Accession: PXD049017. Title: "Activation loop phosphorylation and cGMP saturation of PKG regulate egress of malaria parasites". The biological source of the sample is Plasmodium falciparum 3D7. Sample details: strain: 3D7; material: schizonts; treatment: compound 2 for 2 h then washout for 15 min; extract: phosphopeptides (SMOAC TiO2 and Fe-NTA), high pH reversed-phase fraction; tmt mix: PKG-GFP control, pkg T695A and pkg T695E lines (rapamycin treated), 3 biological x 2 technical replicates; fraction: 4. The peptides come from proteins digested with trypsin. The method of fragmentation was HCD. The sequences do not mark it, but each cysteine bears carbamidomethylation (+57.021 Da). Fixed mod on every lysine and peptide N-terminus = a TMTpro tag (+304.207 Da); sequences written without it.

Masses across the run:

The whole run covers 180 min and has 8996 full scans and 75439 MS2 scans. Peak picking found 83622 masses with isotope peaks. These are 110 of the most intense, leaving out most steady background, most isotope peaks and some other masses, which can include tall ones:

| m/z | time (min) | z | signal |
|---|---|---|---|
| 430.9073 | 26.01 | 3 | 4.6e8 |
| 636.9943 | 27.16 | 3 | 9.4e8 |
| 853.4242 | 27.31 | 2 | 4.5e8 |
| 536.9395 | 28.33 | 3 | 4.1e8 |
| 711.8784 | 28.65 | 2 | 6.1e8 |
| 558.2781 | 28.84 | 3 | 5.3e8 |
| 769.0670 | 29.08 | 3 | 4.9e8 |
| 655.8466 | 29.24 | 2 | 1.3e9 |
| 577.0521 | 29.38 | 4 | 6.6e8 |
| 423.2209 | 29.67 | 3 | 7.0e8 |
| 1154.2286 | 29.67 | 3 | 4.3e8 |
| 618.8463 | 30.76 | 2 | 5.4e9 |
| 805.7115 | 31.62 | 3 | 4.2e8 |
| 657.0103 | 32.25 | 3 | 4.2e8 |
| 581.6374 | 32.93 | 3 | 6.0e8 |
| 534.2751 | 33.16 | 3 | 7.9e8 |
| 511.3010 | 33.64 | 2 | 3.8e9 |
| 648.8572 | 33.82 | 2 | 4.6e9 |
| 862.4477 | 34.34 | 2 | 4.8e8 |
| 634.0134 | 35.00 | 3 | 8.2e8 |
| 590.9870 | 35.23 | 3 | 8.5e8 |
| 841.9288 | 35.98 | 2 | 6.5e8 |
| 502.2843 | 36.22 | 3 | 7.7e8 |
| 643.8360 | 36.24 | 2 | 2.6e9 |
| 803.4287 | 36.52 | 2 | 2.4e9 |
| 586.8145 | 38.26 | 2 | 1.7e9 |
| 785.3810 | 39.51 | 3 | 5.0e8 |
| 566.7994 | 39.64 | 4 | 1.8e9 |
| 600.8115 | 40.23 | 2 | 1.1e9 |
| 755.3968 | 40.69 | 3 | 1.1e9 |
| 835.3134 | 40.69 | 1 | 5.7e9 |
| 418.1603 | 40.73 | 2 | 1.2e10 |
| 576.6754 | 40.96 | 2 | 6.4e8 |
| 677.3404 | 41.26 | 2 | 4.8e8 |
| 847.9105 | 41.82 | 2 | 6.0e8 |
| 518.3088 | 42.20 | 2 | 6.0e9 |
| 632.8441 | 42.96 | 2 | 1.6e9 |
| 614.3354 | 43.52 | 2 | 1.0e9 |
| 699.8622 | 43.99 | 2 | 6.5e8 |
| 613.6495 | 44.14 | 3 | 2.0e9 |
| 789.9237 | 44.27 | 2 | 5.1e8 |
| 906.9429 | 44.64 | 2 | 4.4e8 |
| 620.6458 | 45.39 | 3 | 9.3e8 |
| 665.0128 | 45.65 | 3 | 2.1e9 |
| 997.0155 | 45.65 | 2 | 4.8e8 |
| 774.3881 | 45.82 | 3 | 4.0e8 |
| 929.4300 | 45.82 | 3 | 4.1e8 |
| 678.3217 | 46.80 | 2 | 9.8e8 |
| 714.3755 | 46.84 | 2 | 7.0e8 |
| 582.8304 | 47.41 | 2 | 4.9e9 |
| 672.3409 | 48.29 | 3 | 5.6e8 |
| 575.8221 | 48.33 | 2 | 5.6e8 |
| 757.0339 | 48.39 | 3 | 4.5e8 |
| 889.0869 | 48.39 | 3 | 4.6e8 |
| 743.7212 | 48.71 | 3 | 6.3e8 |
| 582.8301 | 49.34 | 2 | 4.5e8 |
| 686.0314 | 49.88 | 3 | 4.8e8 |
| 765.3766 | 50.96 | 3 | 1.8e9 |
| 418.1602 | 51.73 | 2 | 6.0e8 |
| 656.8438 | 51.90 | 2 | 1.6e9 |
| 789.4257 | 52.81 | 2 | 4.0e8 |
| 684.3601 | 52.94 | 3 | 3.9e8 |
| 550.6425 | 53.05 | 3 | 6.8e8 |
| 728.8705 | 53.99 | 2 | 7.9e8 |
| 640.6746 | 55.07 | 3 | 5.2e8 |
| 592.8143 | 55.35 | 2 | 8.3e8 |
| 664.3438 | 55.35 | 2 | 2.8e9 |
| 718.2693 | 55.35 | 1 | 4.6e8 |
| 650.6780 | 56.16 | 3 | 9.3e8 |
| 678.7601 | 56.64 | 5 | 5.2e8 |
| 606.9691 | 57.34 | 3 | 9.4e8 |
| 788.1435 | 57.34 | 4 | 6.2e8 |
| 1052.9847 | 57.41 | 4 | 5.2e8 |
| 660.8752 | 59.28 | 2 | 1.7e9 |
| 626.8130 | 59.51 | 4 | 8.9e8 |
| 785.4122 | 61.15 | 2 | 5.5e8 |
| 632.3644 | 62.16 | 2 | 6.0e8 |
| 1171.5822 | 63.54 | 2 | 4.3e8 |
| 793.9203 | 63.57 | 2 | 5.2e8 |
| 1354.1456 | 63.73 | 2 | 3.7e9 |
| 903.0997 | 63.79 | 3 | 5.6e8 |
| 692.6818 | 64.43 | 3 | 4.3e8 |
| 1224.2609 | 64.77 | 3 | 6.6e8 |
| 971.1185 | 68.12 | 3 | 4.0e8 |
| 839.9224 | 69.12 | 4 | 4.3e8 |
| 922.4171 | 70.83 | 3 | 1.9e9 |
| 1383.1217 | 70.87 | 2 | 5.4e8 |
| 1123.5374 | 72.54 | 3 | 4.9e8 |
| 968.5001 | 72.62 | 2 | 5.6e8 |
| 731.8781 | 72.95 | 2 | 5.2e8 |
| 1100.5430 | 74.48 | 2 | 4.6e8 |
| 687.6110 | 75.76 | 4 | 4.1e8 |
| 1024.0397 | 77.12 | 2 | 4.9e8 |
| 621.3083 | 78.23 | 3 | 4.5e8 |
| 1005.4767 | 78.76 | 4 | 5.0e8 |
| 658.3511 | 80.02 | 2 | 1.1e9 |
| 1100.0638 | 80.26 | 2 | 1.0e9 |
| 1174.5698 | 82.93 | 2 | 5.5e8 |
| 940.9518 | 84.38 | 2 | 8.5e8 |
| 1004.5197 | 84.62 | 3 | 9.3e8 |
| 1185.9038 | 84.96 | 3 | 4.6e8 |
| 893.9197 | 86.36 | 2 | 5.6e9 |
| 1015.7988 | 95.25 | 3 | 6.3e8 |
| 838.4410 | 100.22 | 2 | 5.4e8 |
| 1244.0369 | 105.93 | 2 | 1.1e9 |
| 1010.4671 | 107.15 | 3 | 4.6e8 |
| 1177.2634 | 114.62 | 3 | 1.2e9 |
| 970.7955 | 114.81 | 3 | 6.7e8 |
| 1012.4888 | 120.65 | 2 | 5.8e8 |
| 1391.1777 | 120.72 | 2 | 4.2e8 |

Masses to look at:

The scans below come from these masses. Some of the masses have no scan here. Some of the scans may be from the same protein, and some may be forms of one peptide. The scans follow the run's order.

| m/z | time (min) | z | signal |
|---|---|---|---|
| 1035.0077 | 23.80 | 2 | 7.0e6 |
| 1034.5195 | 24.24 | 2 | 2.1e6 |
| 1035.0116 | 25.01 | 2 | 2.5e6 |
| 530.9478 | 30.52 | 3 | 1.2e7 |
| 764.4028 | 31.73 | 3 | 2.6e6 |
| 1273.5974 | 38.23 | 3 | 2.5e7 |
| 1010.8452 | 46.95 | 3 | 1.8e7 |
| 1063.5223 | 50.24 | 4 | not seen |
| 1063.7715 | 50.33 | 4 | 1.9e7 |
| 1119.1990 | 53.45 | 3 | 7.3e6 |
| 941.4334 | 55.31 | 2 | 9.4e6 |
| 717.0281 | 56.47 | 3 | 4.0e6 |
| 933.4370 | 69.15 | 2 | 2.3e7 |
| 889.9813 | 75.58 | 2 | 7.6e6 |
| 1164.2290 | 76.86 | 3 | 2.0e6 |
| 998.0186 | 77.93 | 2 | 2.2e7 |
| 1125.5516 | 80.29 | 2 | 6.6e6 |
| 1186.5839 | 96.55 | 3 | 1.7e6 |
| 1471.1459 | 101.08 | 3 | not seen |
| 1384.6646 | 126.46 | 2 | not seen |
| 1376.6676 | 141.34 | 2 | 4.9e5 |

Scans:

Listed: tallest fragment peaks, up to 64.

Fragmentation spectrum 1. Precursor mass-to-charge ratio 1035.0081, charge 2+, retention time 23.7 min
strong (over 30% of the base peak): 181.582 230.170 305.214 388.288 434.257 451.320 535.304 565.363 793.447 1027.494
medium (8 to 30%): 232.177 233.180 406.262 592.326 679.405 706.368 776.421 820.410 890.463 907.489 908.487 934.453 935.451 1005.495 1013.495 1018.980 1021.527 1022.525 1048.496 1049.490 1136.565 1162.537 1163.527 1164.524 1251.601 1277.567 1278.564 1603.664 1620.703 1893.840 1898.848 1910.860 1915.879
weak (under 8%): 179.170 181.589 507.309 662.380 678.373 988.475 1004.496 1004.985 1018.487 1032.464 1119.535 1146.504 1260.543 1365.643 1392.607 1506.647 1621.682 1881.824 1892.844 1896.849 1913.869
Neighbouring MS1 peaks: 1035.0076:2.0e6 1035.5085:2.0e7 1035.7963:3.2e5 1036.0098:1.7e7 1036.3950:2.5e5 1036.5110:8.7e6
Fragment ions: none
Suggested sequence: unidentified

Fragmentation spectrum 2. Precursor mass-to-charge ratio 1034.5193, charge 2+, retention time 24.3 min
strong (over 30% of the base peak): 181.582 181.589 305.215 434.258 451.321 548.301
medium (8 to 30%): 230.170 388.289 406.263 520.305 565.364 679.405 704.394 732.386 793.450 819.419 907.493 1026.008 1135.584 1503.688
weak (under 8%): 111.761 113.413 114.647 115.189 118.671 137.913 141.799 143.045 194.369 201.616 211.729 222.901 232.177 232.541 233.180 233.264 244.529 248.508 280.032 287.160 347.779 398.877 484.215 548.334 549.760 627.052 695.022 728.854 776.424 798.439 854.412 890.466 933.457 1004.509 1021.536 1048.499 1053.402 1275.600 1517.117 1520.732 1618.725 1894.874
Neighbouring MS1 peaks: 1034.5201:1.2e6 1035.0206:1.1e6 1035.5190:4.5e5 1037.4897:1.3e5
Fragment ions: 451.321 y1 +K; 565.364 y2 +N; 679.405 y3 +N; 793.450 y4 +N; 907.493 y5 +N; 1021.536 y6 +N; 1135.584 y7 +N; 1520.732 y11; 434.258 b1 +E; 548.301 b2 +N; 732.386 b4 +PS; 819.419 b5 +S; 933.457 b6 +N; 1275.600 b9 +NNN; 1503.688 b11 +NN; 548.334 y2-17; 776.424 y4-17; 890.466 y5-17; 1004.509 y6-17; 406.263 a1; 520.305 a2; 704.394 a4; 1026.008 precursor-17(2+); 305.215 intact tag
Suggested sequence: ENPSSNNNNNNNK
Posterior probability: 0.99
Source protein: Uncharacterized protein (PF3D7_0215400, O96233)

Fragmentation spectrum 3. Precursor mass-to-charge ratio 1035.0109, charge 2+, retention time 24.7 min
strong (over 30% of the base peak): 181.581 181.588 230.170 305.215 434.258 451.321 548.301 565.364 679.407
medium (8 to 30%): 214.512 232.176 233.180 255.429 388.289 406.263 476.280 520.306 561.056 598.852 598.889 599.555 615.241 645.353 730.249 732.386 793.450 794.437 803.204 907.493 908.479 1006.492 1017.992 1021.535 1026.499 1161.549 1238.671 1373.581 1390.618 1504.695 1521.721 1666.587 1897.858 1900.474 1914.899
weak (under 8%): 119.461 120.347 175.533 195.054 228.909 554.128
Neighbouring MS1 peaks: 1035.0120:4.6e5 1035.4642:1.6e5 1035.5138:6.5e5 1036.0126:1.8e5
Fragment ions: 451.321 y1 +K; 565.364 y2 +N; 679.407 y3 +N; 793.450 y4 +N; 907.493 y5 +N; 1021.535 y6 +N; 1521.721 y11; 434.258 b1 +E; 548.301 b2 +N; 645.353 b3 +P; 732.386 b4 +S; 1390.618 b10; 1504.695 y11-17; 1373.581 b10-17; 406.263 a1; 520.306 a2; 1026.499 precursor-17(2+); 615.241 internal-PSSNN(+0.98)N; 305.215 intact tag
Suggested sequence: ENPSSNN(+0.98)NNNNNK
Posterior probability: 0.35
Lower-ranked matches: ENPSSNNNNN(+0.98)NNK (0.35); ENPSSN(+0.98)NNNNNNK (0.10); ENPSSNNNN(+0.98)NNNK (0.05)
Source protein: Uncharacterized protein (PF3D7_0215400, O96233)

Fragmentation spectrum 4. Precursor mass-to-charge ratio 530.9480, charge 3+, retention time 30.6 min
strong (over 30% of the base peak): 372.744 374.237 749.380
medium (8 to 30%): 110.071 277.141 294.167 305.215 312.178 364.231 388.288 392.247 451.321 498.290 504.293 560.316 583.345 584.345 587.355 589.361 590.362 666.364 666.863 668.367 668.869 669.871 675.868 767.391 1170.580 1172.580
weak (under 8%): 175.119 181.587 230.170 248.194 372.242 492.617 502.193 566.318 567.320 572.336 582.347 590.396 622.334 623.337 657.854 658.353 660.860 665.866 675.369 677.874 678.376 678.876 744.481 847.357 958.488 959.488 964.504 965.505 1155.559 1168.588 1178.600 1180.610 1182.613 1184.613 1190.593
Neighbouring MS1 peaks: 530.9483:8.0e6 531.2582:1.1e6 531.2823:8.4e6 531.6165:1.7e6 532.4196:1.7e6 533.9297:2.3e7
Fragment ions: none
Suggested sequence: no reliable match

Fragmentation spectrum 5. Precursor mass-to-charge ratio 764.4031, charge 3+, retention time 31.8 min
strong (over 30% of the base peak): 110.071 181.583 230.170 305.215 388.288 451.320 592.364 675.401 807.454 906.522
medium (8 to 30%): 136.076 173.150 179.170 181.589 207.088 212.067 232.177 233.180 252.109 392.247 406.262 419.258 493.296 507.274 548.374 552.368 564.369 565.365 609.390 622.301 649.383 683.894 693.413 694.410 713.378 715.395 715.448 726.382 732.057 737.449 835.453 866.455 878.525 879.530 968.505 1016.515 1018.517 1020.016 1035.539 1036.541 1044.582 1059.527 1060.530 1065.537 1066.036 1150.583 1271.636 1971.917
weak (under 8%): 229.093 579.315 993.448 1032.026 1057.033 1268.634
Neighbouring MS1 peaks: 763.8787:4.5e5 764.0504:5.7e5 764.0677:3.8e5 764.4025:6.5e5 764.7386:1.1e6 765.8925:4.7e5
Fragment ions: 451.320 y1 +K; 565.365 y2 +N; 694.410 y3 +E; 866.455 y5 +GD; 835.453 y9(2+); 392.247 b1 +S; 507.274 b2 +D; 622.301 b3 +D; 993.448 b6 +EQN; 713.378 b7(2+) +K; 305.215 intact tag
Suggested sequence: SDDEQNKGDENK
Posterior probability: 0.90
Source protein: Endoplasmic reticulum chaperone GRP170 (PF3D7_1344200, C0H5H0)

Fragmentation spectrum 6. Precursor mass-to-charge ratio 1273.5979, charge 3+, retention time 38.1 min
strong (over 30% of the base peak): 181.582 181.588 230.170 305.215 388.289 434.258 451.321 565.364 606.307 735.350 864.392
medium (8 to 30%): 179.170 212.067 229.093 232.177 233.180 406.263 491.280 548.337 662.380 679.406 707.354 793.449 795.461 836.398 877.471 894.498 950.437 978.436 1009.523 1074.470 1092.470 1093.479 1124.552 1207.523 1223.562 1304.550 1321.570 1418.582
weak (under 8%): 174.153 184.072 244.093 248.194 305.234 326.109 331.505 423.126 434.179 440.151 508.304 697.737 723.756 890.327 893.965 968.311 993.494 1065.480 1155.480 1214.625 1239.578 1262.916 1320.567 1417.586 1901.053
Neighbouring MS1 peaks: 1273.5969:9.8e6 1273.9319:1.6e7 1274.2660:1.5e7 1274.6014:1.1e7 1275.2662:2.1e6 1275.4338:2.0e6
Fragment ions: 451.321 y1 +K; 565.364 y2 +N; 679.406 y3 +N; 793.449 y4 +N; 894.498 y5 +T; 1009.523 y6 +D; 1124.552 y7 +D; 1239.578 y8 +D; 434.258 b1 +E; 491.280 b2 +G; 606.307 b3 +D; 735.350 b4 +E; 864.392 b5 +E; 978.436 b6 +N; 1092.470 b7 +N; 1320.567 b9 +NN; 548.337 y2-17; 662.380 y3-17; 877.471 y5-17; 1074.470 b7-18; 1417.586 b10-17; 406.263 a1; 707.354 a4; 836.398 a5; 950.437 a6; 229.093 internal-NN; 244.093 internal-EN; 305.215 intact tag; 1321.570 b9 iso1; 1418.582 b10-17 iso1
Suggested sequence: EGDEENNNNNNNEEINKDDDTNNNK
Posterior probability: 0.99
Source protein: Endoplasmic reticulum chaperone GRP170 (PF3D7_1344200, C0H5H0)

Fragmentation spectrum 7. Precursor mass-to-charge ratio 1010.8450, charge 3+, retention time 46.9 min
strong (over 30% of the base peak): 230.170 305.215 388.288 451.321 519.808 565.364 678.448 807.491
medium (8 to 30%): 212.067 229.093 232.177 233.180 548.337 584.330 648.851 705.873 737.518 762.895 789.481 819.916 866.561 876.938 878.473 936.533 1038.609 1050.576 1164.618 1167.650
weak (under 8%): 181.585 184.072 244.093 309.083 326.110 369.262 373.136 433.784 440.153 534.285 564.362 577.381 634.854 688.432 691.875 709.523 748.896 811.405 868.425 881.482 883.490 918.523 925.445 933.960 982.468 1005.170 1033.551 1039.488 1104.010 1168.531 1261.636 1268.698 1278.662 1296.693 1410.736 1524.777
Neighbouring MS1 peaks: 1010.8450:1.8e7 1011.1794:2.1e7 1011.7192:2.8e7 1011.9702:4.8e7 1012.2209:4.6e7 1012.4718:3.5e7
Fragment ions: 451.321 y1 +K; 565.364 y2 +N; 678.448 y3 +I; 807.491 y4 +E; 936.533 y5 +E; 1050.576 y6 +N; 1164.618 y7 +N; 1278.662 y8 +N; 737.518 b1 +K; 369.262 b1(2+); 866.561 b2 +E; 433.784 b2(2+); 1038.609 b4 +GD; 519.808 b4(2+); 1167.650 b5 +E; 584.330 b5(2+); 1296.693 b6 +E; 648.851 b6(2+); 1410.736 b7 +N; 705.873 b7(2+); 1524.777 b8 +N; 762.895 b8(2+); 819.916 b9(2+) +N; 876.938 b10(2+) +N; 933.960 b11(2+) +N; 548.337 y2-17; 789.481 y4-18; 918.523 y5-18; 1033.551 y6-17; 1261.636 y8-17; 811.405 b9-17(2+); 868.425 b10-17(2+); 925.445 b11-17(2+); 982.468 b12-17(2+); 1039.488 b13-17(2+); 1104.010 b14-17(2+); 1168.531 b15-17(2+); 709.523 a1; 1268.698 a6; 1005.170 precursor-17(3+); 229.093 internal-NN; 244.093 internal-EN; 373.136 internal-EEN; 305.215 intact tag
Suggested sequence: KEGDEENNNNNNNEEINK
Posterior probability: 0.99
Source protein: Endoplasmic reticulum chaperone GRP170 (PF3D7_1344200, C0H5H0)

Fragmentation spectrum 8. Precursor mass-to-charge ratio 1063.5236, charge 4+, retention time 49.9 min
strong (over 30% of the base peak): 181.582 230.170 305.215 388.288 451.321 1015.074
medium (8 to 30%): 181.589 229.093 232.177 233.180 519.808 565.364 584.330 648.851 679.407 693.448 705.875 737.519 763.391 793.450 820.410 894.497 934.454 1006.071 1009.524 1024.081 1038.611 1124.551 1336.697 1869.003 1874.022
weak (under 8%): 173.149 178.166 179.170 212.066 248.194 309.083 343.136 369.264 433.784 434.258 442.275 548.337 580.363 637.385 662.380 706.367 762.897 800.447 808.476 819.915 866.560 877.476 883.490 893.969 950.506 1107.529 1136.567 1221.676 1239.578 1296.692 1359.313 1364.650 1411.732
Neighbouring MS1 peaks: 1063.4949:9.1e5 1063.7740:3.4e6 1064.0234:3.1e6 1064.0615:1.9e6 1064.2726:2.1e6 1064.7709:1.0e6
Compared with scan 6, the neutral mass is about 432.29 Da heavier. The peaks in common include that scan's y1, y2, y3, y4, y5, y6, y7 and y8. Shifted by that mass: scan 6's b1 to 866.560 (b2 here), b3 to 1038.611 (b4 here), b5 to 1296.692 (b6 here).
Fragment ions: 451.321 y1 +K; 565.364 y2 +N; 679.407 y3 +N; 793.450 y4 +N; 894.497 y5 +T; 1009.524 y6 +D; 1124.551 y7 +D; 1239.578 y8 +D; 737.519 b1 +K; 369.264 b1(2+); 866.560 b2 +E; 433.784 b2(2+); 1038.611 b4 +GD; 519.808 b4(2+); 584.330 b5(2+) +E; 1296.692 b6 +E; 648.851 b6(2+); 705.875 b7(2+) +N; 762.897 b8(2+) +N; 819.915 b9(2+) +N; 548.337 y2-17; 662.380 y3-17; 877.476 y5-17; 1107.529 y7-17; 343.136 internal-NNN; 305.215 intact tag; 820.410 b9(2+) iso1
Suggested sequence: KEGDEENNNNNNNEEINKDDDTNNNK
Posterior probability: 0.99
Source protein: Endoplasmic reticulum chaperone GRP170 (PF3D7_1344200, C0H5H0)

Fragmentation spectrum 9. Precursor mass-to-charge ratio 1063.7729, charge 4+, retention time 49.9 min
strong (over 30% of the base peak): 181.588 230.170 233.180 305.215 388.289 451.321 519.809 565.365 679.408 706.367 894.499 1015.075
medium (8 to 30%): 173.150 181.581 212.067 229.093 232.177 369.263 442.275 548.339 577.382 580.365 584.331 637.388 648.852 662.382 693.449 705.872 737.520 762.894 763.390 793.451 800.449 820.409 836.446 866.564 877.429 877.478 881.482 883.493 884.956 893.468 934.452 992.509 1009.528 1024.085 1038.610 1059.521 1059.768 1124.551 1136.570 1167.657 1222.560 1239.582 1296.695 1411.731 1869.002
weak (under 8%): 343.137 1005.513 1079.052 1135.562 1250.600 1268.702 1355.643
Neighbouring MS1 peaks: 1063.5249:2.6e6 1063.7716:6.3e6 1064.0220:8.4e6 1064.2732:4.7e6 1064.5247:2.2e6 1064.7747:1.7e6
Compared with scan 8, the neutral mass is about 1.00 Da heavier. The peaks in common include scan 8's y1, y2, y3, y4, y5, y6, y7 and y8. Shifted by that mass, divided by the ion's charge: scan 8's b7(2+) to 706.367, b8(2+) to 763.390, b9(2+) to 820.409.
Fragment ions: 451.321 y1 +K; 565.365 y2 +N; 679.408 y3 +N; 793.451 y4 +N; 894.499 y5 +T; 1009.528 y6 +D; 1124.551 y7 +D; 1239.582 y8 +D; 836.446 y9(2+) +K; 893.468 y10(2+) +N; 1079.052 y13(2+) +EEI; 737.520 b1 +K; 369.263 b1(2+); 866.564 b2 +E; 1038.610 b4 +GD; 519.809 b4(2+); 1167.657 b5 +E; 584.331 b5(2+); 1296.695 b6 +E; 648.852 b6(2+); 1411.731 b7 +N(+0.98); 706.367 b7(2+); 763.390 b8(2+) +N; 820.409 b9(2+) +N; 877.429 b10(2+) +N; 934.452 b11(2+) +N; 548.339 y2-17; 662.382 y3-17; 877.478 y5-17; 992.509 y6-17; 1222.560 y8-17; 884.956 y10-17(2+); 1355.643 y18-17(2+); 1268.702 a6; 1059.521 precursor-17(4+); 229.093 internal-NN; 343.137 internal-NNN; 305.215 intact tag; 1059.768 precursor-17(4+) iso1
Suggested sequence: KEGDEEN(+0.98)NNNNNNEEINKDDDTNNNK
Posterior probability: 0.65
Lower-ranked matches: KEGDEENNN(+0.98)NNNNEEINKDDDTNNNK (0.20); KEGDEENN(+0.98)NNNNNEEINKDDDTNNNK (0.10)
Positional isomers that this scan does not fully resolve.
Source protein: Endoplasmic reticulum chaperone GRP170 (PF3D7_1344200, C0H5H0)

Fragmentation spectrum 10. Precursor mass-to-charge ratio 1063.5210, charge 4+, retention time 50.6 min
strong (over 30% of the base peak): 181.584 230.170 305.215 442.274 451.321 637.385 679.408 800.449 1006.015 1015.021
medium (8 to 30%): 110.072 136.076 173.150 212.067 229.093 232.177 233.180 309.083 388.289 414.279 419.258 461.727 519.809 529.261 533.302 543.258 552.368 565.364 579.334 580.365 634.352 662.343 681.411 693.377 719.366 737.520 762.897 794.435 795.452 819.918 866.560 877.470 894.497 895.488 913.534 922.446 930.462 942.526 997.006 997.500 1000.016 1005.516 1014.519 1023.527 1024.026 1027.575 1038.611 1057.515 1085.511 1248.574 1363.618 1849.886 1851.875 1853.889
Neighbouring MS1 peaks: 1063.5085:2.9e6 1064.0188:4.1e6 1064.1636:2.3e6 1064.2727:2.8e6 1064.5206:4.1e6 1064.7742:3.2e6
The same precursor as scan 8. The peaks in common include scan 8's b4, b4(2+), b8(2+), b9(2+), y1, y2, y3 and y5.
Fragment ions: 451.321 y1 +K; 565.364 y2 +N; 679.408 y3 +N; 894.497 y5 +TN; 737.520 b1 +K; 866.560 b2 +E; 1038.611 b4 +GD; 519.809 b4(2+); 762.897 b8(2+); 819.918 b9(2+) +N; 877.470 y5-17; 1005.516 y12-18(2+); 1006.015 y12-17(2+); 1849.886 b11-17; 305.215 intact tag
Suggested sequence: KEGDEENNNNNNNEEINKDDDTNNNK
Posterior probability: 0.90
Source protein: Endoplasmic reticulum chaperone GRP170 (PF3D7_1344200, C0H5H0)

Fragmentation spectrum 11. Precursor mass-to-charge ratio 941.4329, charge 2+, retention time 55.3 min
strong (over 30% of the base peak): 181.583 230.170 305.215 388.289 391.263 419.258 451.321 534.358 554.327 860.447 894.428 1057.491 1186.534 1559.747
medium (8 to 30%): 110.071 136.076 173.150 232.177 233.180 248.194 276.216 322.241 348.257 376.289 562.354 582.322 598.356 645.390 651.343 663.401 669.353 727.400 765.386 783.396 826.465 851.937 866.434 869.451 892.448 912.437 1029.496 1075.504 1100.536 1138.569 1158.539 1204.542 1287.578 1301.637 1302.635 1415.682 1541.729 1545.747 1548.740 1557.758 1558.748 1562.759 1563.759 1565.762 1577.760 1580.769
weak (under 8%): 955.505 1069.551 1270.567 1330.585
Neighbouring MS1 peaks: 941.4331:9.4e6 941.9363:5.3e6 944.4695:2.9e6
Fragment ions: 451.321 y1 +K; 598.356 y2 +M(+15.99); 727.400 y3 +E; 419.258 b1 +N; 582.322 b2 +Y; 534.358 y2-64; 663.401 y3-64; 826.465 y4-64; 955.505 y5-64; 1069.551 y6-64; 651.343 b3-98; 765.386 b4-98; 894.428 b5-98; 1057.491 b6-98; 1186.534 b7-98; 391.263 a1; 554.327 a2; 892.448 precursor-98(2+); 136.076 imm Y; 305.215 intact tag
Suggested sequence: NYS(+79.97)NEYEM(+15.99)K
Posterior probability: 0.95
Source protein: mRNA (N6-adenosine)-methyltransferase, putative (PF3D7_0729500, Q8I6Z2)

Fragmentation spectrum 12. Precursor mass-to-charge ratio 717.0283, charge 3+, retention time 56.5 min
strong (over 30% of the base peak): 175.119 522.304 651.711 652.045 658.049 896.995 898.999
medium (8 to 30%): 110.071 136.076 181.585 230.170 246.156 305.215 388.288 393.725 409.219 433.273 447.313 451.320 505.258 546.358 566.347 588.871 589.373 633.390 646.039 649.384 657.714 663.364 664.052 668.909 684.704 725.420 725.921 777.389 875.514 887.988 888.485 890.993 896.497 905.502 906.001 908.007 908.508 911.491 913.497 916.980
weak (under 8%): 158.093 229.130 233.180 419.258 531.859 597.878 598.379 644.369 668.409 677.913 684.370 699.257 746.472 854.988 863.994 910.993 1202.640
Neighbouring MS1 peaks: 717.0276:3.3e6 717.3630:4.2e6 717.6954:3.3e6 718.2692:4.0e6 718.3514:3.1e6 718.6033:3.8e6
Fragment ions: 175.119 y1 +R; 246.156 y2 +A; 409.219 y3 +Y; 522.304 y4 +I; 447.313 b2(2+) +KR; 158.093 y1-17; 229.130 y2-17; 777.389 y7-98; 588.871 b5-98(2+); 684.370 precursor-98(3+); 136.076 imm Y; 305.215 intact tag; 589.373 b5-98(2+) iso1; 684.704 precursor-98(3+) iso1
Suggested sequence: KRVS(+79.97)DAS(+79.97)DIYAR
Posterior probability: 0.85
Source protein: Uncharacterized protein (PF3D7_0215400, O96233)

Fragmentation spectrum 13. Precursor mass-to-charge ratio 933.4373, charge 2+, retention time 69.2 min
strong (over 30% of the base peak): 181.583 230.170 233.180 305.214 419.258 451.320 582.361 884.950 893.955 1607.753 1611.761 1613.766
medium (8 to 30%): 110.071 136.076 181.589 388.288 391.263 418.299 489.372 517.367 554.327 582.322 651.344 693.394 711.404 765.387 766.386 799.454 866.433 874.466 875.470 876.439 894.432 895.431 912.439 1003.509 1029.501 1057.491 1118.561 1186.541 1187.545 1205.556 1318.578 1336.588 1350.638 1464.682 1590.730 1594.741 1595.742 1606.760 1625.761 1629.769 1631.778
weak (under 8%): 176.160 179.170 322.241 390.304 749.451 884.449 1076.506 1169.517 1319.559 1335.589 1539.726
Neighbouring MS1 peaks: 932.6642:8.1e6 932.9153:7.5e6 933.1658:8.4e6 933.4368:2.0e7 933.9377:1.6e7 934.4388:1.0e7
Against scan 11, the neutral mass is about 15.99 Da lighter. Recurring here: scan 11's b1, b2 and y1. Shifted by that mass: that scan's y2 to 582.361, y3 to 711.404.
Fragment ions: 451.320 y1 +K; 582.361 y2 +M; 711.404 y3 +E; 874.466 y4 +Y; 1003.509 y5 +E; 419.258 b1 +N; 582.322 b2 +Y; 693.394 y3-18; 651.344 b3-98; 765.387 b4-98; 894.432 b5-98; 1057.491 b6-98; 1186.541 b7-98; 391.263 a1; 554.327 a2; 884.449 precursor-98(2+); 136.076 imm Y; 305.214 intact tag
Suggested sequence: NYS(+79.97)NEYEMK
Posterior probability: 0.99
Source protein: mRNA (N6-adenosine)-methyltransferase, putative (PF3D7_0729500, Q8I6Z2)

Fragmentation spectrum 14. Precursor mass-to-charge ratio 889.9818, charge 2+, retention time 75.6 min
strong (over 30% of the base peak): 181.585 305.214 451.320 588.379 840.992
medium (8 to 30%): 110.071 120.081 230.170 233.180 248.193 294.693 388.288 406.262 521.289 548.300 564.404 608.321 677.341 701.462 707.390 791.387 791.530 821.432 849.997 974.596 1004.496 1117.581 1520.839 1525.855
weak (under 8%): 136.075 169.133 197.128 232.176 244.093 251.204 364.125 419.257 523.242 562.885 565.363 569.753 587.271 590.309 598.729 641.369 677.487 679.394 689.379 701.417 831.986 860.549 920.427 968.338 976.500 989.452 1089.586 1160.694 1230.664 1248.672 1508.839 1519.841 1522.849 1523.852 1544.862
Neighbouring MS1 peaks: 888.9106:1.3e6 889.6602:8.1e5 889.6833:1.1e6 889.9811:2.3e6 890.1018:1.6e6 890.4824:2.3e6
Fragment ions: 451.320 y1 +K; 564.404 y2 +I; 677.487 y3 +L; 791.530 y4 +N; 406.262 b1 +T; 521.289 b2 +D; 608.321 b3 +S; 707.390 b4 +V; 821.432 b5 +N; 860.549 y5-98; 974.596 y6-98; 1160.694 y8-98; 590.309 b3-18; 689.379 b4-18; 1004.496 b7-98; 1117.581 b8-98; 1230.664 b9-98; 679.394 a4; 840.992 precursor-98(2+); 305.214 intact tag
Suggested sequence: TDSVNS(+79.97)NLIK
Posterior probability: 0.99
Source protein: Uncharacterized protein (PF3D7_0215400, O96233)

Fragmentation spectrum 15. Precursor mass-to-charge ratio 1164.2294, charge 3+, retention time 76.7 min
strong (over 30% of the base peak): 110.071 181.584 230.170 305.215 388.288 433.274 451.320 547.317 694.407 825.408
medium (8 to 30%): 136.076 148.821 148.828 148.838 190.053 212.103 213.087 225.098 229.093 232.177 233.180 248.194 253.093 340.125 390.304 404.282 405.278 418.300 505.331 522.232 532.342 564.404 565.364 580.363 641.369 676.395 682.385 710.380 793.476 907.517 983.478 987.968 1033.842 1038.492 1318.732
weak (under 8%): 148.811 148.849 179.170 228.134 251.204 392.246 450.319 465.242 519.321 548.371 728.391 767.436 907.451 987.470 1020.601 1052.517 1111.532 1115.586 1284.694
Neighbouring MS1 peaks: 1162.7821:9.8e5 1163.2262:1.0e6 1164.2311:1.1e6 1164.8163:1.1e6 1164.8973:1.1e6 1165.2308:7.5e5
Fragment ions: 451.320 y1 +K; 580.363 y2 +E; 694.407 y3 +N; 793.476 y4 +V; 907.517 y5 +N; 1020.601 y6 +I; 1318.732 y9 +PNS; 433.274 b1 +Q; 547.317 b2 +N; 710.380 b3 +Y; 825.408 b4 +N(+0.98); 676.395 y3-18; 987.470 b15-98(2+); 405.278 a1; 519.321 a2; 682.385 a3; 212.103 internal-PN; 225.098 internal-SH; 228.134 internal-NL; 229.093 internal-NN; 253.093 internal-HD; 340.125 internal-SHD; 110.071 imm H; 136.076 imm Y; 305.215 intact tag; 987.968 b15-98(2+) iso1
Suggested sequence: QNYN(+0.98)GT(+79.97)QNNLSISHDTPNSINVNEK
Posterior probability: 0.90
Source protein: Uncharacterized protein (PF3D7_0215400, O96233)

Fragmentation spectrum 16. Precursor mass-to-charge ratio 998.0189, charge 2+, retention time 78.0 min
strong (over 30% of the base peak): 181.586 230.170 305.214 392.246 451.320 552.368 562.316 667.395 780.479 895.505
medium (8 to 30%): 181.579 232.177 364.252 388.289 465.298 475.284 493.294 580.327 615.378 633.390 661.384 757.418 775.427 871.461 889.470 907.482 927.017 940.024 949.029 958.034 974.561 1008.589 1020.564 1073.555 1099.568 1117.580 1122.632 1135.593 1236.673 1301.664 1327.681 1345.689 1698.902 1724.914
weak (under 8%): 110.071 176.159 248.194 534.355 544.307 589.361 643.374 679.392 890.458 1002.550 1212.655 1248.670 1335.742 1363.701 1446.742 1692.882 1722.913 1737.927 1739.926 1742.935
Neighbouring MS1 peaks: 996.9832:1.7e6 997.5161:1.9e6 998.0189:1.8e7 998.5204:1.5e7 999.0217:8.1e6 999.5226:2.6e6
Fragment ions: 451.320 y1 +K; 552.368 y2 +T; 667.395 y3 +D; 780.479 y4 +I; 895.505 y5 +D; 1008.589 y6 +L; 1122.632 y7 +N; 1236.673 y8 +N; 1335.742 y9 +V; 392.246 b1 +S; 493.294 b2 +T; 534.355 y2-18; 475.284 b2-18; 562.316 b3-98; 661.384 b4-98; 775.427 b5-98; 889.470 b6-98; 1002.550 b7-98; 1117.580 b8-98; 1345.689 b10-98; 1446.742 b11-98; 364.252 a1; 465.298 a2; 949.029 precursor-98(2+); 305.214 intact tag
Suggested sequence: STS(+79.97)VNNLDIDTK
Posterior probability: 0.98
Source protein: Cyclin dependent kinase binding protein, putative (PF3D7_0605500, C6KSQ3)

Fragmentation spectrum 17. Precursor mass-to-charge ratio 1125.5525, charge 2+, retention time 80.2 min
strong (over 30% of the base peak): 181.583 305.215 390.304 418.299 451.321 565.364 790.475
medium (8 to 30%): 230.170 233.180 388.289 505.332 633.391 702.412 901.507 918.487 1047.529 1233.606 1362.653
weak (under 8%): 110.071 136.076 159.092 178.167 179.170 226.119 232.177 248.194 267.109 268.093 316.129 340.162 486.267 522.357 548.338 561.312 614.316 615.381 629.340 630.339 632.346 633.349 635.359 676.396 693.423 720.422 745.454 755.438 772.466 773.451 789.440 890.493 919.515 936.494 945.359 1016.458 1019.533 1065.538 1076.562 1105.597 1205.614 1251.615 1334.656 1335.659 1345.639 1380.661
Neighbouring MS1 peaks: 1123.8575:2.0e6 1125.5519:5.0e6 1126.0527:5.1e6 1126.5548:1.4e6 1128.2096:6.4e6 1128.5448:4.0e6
Fragment ions: 451.321 y1 +K; 565.364 y2 +N; 693.423 y3 +Q; 790.475 y4 +P; 919.515 y5 +E; 1105.597 y6 +W; 418.299 b1 +I; 505.332 b2 +S; 633.391 b3 +Q; 720.422 b4 +S; 1016.458 b6 +S(+79.97)E; 548.338 y2-17; 676.396 y3-17; 772.466 y4-18; 773.451 y4-17; 901.507 y5-18; 615.381 b3-18; 702.412 b4-18; 789.440 b5-98; 918.487 b6-98; 1047.529 b7-98; 1233.606 b8-98; 1362.653 b9-98; 390.304 a1; 1076.562 precursor-98(2+); 226.119 internal-PQ; 316.129 internal-EW; 340.162 internal-PQN; 159.092 imm W; 305.215 intact tag
Suggested sequence: ISQSS(+79.97)EEWEPQNK
Posterior probability: 0.85
Lower-ranked matches: ISQS(+79.97)SEEWEPQNK (0.10)
Positional isomers that this scan does not fully resolve.
Source protein: Uncharacterized protein (PF3D7_0215400, O96233)

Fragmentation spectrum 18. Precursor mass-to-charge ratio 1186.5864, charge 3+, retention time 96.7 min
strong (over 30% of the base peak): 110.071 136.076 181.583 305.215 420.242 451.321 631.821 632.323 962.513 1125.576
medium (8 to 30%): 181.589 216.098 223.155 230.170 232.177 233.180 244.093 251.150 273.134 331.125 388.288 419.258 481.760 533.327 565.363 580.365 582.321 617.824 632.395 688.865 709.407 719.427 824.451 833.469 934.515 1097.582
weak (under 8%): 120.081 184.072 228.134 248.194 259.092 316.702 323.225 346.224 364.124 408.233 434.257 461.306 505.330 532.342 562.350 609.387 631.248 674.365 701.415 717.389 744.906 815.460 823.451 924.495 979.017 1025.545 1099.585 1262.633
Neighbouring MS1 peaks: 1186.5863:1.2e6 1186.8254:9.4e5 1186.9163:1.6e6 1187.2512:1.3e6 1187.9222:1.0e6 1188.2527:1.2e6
Fragment ions: 451.321 y1 +K; 580.365 y2 +E; 709.407 y3 +E; 823.451 y4 +N; 924.495 y5 +T; 1025.545 y6 +T; 420.242 b1 +D; 533.327 b2 +I; 632.395 b3 +V; 719.427 b4 +S; 833.469 b5 +N; 962.513 b6 +E; 1125.576 b7 +Y; 1262.633 b8 +H; 631.821 b8(2+); 744.906 b10(2+) +IL; 562.350 y2-18; 701.415 b4-18; 815.460 b5-18; 505.330 a2; 934.515 a6; 1097.582 a7; 216.098 internal-NT; 223.155 internal-HI-28; 244.093 internal-NE; 251.150 internal-HI; 259.092 internal-EE; 331.125 internal-SNE; 110.071 imm H; 136.076 imm Y; 305.215 intact tag; 632.323 b8(2+) iso1
Suggested sequence: DIVSNEYHILVNTDEEENNTTNEEK
Posterior probability: 0.99
Source protein: Endoplasmic reticulum chaperone GRP170 (PF3D7_1344200, C0H5H0)

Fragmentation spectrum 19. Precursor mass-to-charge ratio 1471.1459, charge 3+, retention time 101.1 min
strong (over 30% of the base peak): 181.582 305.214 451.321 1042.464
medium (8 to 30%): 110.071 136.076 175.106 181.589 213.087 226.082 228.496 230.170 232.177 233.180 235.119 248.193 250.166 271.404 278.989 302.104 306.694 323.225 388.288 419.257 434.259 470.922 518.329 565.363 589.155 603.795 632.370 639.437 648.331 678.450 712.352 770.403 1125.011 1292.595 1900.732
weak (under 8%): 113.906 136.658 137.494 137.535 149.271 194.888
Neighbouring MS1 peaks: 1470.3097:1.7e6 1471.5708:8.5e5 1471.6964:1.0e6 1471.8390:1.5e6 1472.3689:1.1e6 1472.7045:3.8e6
Fragment ions: none
Suggested sequence: none found

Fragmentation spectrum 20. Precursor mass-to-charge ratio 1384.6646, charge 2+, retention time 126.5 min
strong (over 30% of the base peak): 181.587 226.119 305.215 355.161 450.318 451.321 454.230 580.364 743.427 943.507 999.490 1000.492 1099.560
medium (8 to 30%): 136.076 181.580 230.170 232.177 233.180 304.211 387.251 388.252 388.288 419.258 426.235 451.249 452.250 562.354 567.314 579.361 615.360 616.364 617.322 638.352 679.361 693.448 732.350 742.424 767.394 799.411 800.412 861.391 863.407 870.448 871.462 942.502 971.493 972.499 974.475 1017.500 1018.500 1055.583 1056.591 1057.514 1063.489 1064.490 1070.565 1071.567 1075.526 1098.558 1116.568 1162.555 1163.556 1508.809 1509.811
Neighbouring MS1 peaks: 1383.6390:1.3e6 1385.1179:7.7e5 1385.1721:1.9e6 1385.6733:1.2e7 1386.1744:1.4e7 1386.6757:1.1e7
Fragment ions: 451.321 y1 +K; 580.364 y2 +E; 693.448 y3 +L; 419.258 b1 +N; 562.354 y2-18; 617.322 b3-64; 732.350 b4-64; 861.391 b5-64; 974.475 b6-64; 305.215 intact tag
Suggested sequence: NM(+15.99)DDELT(+79.97)AINSDLNELEK
Posterior probability: 0.40
Lower-ranked matches: NM(+15.99)DDELTAINS(+79.97)DLNELEK (0.20)
Positional isomers that this scan does not fully resolve.
Source protein: Uncharacterized protein (PF3D7_1023000, Q8IJH5), if the peptide is right

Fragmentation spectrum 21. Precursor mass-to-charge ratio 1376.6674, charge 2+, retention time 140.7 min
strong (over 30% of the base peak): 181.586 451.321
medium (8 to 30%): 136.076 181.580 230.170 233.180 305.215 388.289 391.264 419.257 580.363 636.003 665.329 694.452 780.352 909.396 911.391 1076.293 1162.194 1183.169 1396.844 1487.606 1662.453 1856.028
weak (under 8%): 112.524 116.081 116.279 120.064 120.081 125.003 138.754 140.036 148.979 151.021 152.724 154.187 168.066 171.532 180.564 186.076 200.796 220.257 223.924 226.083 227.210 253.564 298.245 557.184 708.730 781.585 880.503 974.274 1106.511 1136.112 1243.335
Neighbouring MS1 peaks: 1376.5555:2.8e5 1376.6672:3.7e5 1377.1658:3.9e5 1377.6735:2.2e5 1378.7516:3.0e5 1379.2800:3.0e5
Fragment ions: 451.321 y1 +K; 580.363 y2 +E; 419.257 b1 +N; 665.329 b3 +MD; 780.352 b4 +D; 909.396 b5 +E; 1106.511 b7-17; 391.264 a1; 305.215 intact tag
Suggested sequence: NMDDELTAINS(+79.97)DLNELEK
Posterior probability: 0.50
Lower-ranked matches: NMDDELT(+79.97)AINSDLNELEK (0.40)
Positional isomers that this scan does not fully resolve.
Source protein: Uncharacterized protein (PF3D7_1023000, Q8IJH5)

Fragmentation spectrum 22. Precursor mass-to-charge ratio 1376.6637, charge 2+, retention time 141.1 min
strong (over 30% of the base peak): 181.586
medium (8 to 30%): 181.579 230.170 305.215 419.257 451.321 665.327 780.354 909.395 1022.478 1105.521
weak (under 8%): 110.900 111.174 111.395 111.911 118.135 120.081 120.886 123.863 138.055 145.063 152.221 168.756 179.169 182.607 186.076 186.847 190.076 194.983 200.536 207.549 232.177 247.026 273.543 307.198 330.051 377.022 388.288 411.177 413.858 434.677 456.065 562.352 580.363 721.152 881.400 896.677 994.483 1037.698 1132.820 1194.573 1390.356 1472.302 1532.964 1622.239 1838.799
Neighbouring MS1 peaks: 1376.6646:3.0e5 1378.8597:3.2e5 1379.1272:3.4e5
Fragment ions: 451.321 y1 +K; 580.363 y2 +E; 419.257 b1 +N; 665.327 b3 +MD; 780.354 b4 +D; 909.395 b5 +E; 1022.478 b6 +L; 1194.573 b8 +TA; 562.352 y2-18; 1105.521 b7-18; 881.400 a5; 994.483 a6; 305.215 intact tag
Suggested sequence: NMDDELTAINS(+79.97)DLNELEK
Posterior probability: 0.80
Lower-ranked matches: NMDDELT(+79.97)AINSDLNELEK (0.05)
Positional isomers that this scan does not fully resolve.
Source protein: Uncharacterized protein (PF3D7_1023000, Q8IJH5)

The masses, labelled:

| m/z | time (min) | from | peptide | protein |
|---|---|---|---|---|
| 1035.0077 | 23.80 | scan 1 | unlabelled | - |
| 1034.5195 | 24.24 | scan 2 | ENPSSNNNNNNNK | Uncharacterized protein (O96233) |
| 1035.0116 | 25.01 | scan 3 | ENPSSNN(+0.98)NNNNNK (uncertain) | Uncharacterized protein (O96233) |
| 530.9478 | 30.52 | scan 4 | unlabelled | - |
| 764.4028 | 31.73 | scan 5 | SDDEQNKGDENK | Endoplasmic reticulum chaperone GRP170 (C0H5H0) |
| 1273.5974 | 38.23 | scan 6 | EGDEENNNNNNNEEINKDDDTNNNK | Endoplasmic reticulum chaperone GRP170 (C0H5H0) |
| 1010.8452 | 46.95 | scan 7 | KEGDEENNNNNNNEEINK | Endoplasmic reticulum chaperone GRP170 (C0H5H0) |
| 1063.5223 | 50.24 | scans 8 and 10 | KEGDEENNNNNNNEEINKDDDTNNNK | Endoplasmic reticulum chaperone GRP170 (C0H5H0) |
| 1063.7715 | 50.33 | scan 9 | KEGDEEN(+0.98)NNNNNNEEINKDDDTNNNK (site uncertain) | Endoplasmic reticulum chaperone GRP170 (C0H5H0) |
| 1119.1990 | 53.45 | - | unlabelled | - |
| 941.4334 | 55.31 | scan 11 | NYS(+79.97)NEYEM(+15.99)K | mRNA (N6-adenosine)-methyltransferase, putative (Q8I6Z2) |
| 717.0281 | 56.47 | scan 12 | KRVS(+79.97)DAS(+79.97)DIYAR | Uncharacterized protein (O96233) |
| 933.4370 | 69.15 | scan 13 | NYS(+79.97)NEYEMK | mRNA (N6-adenosine)-methyltransferase, putative (Q8I6Z2) |
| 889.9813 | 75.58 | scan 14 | TDSVNS(+79.97)NLIK | Uncharacterized protein (O96233) |
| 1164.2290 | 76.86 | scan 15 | QNYN(+0.98)GT(+79.97)QNNLSISHDTPNSINVNEK | Uncharacterized protein (O96233) |
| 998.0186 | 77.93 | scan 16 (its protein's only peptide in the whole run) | STS(+79.97)VNNLDIDTK | Cyclin dependent kinase binding protein, putative (C6KSQ3) (rests on one peptide) |
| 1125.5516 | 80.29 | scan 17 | ISQSS(+79.97)EEWEPQNK (site uncertain) | Uncharacterized protein (O96233) |
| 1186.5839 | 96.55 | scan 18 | DIVSNEYHILVNTDEEENNTTNEEK | Endoplasmic reticulum chaperone GRP170 (C0H5H0) |
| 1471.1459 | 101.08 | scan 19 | unlabelled | - |
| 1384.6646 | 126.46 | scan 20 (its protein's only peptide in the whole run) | NM(+15.99)DDELT(+79.97)AINSDLNELEK (only a guess) | Uncharacterized protein (Q8IJH5), if the peptide is right (rests on one peptide) |
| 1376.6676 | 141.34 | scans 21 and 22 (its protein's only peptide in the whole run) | NMDDELTAINS(+79.97)DLNELEK (site uncertain) | Uncharacterized protein (Q8IJH5) (rests on one peptide) |

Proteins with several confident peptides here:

- Scans 2, 3, 12, 14, 15 and 17: 5 peptides of Uncharacterized protein (PF3D7_0215400, O96233). These scans cover residues 67-79, 280-314 and 668-692 of its 972 residues.
- Scans 5, 6, 7, 8, 9, 10 and 18: 5 peptides of Endoplasmic reticulum chaperone GRP170 (PF3D7_1344200, C0H5H0). These scans cover residues 458-482 and 581-618 of its 932 residues.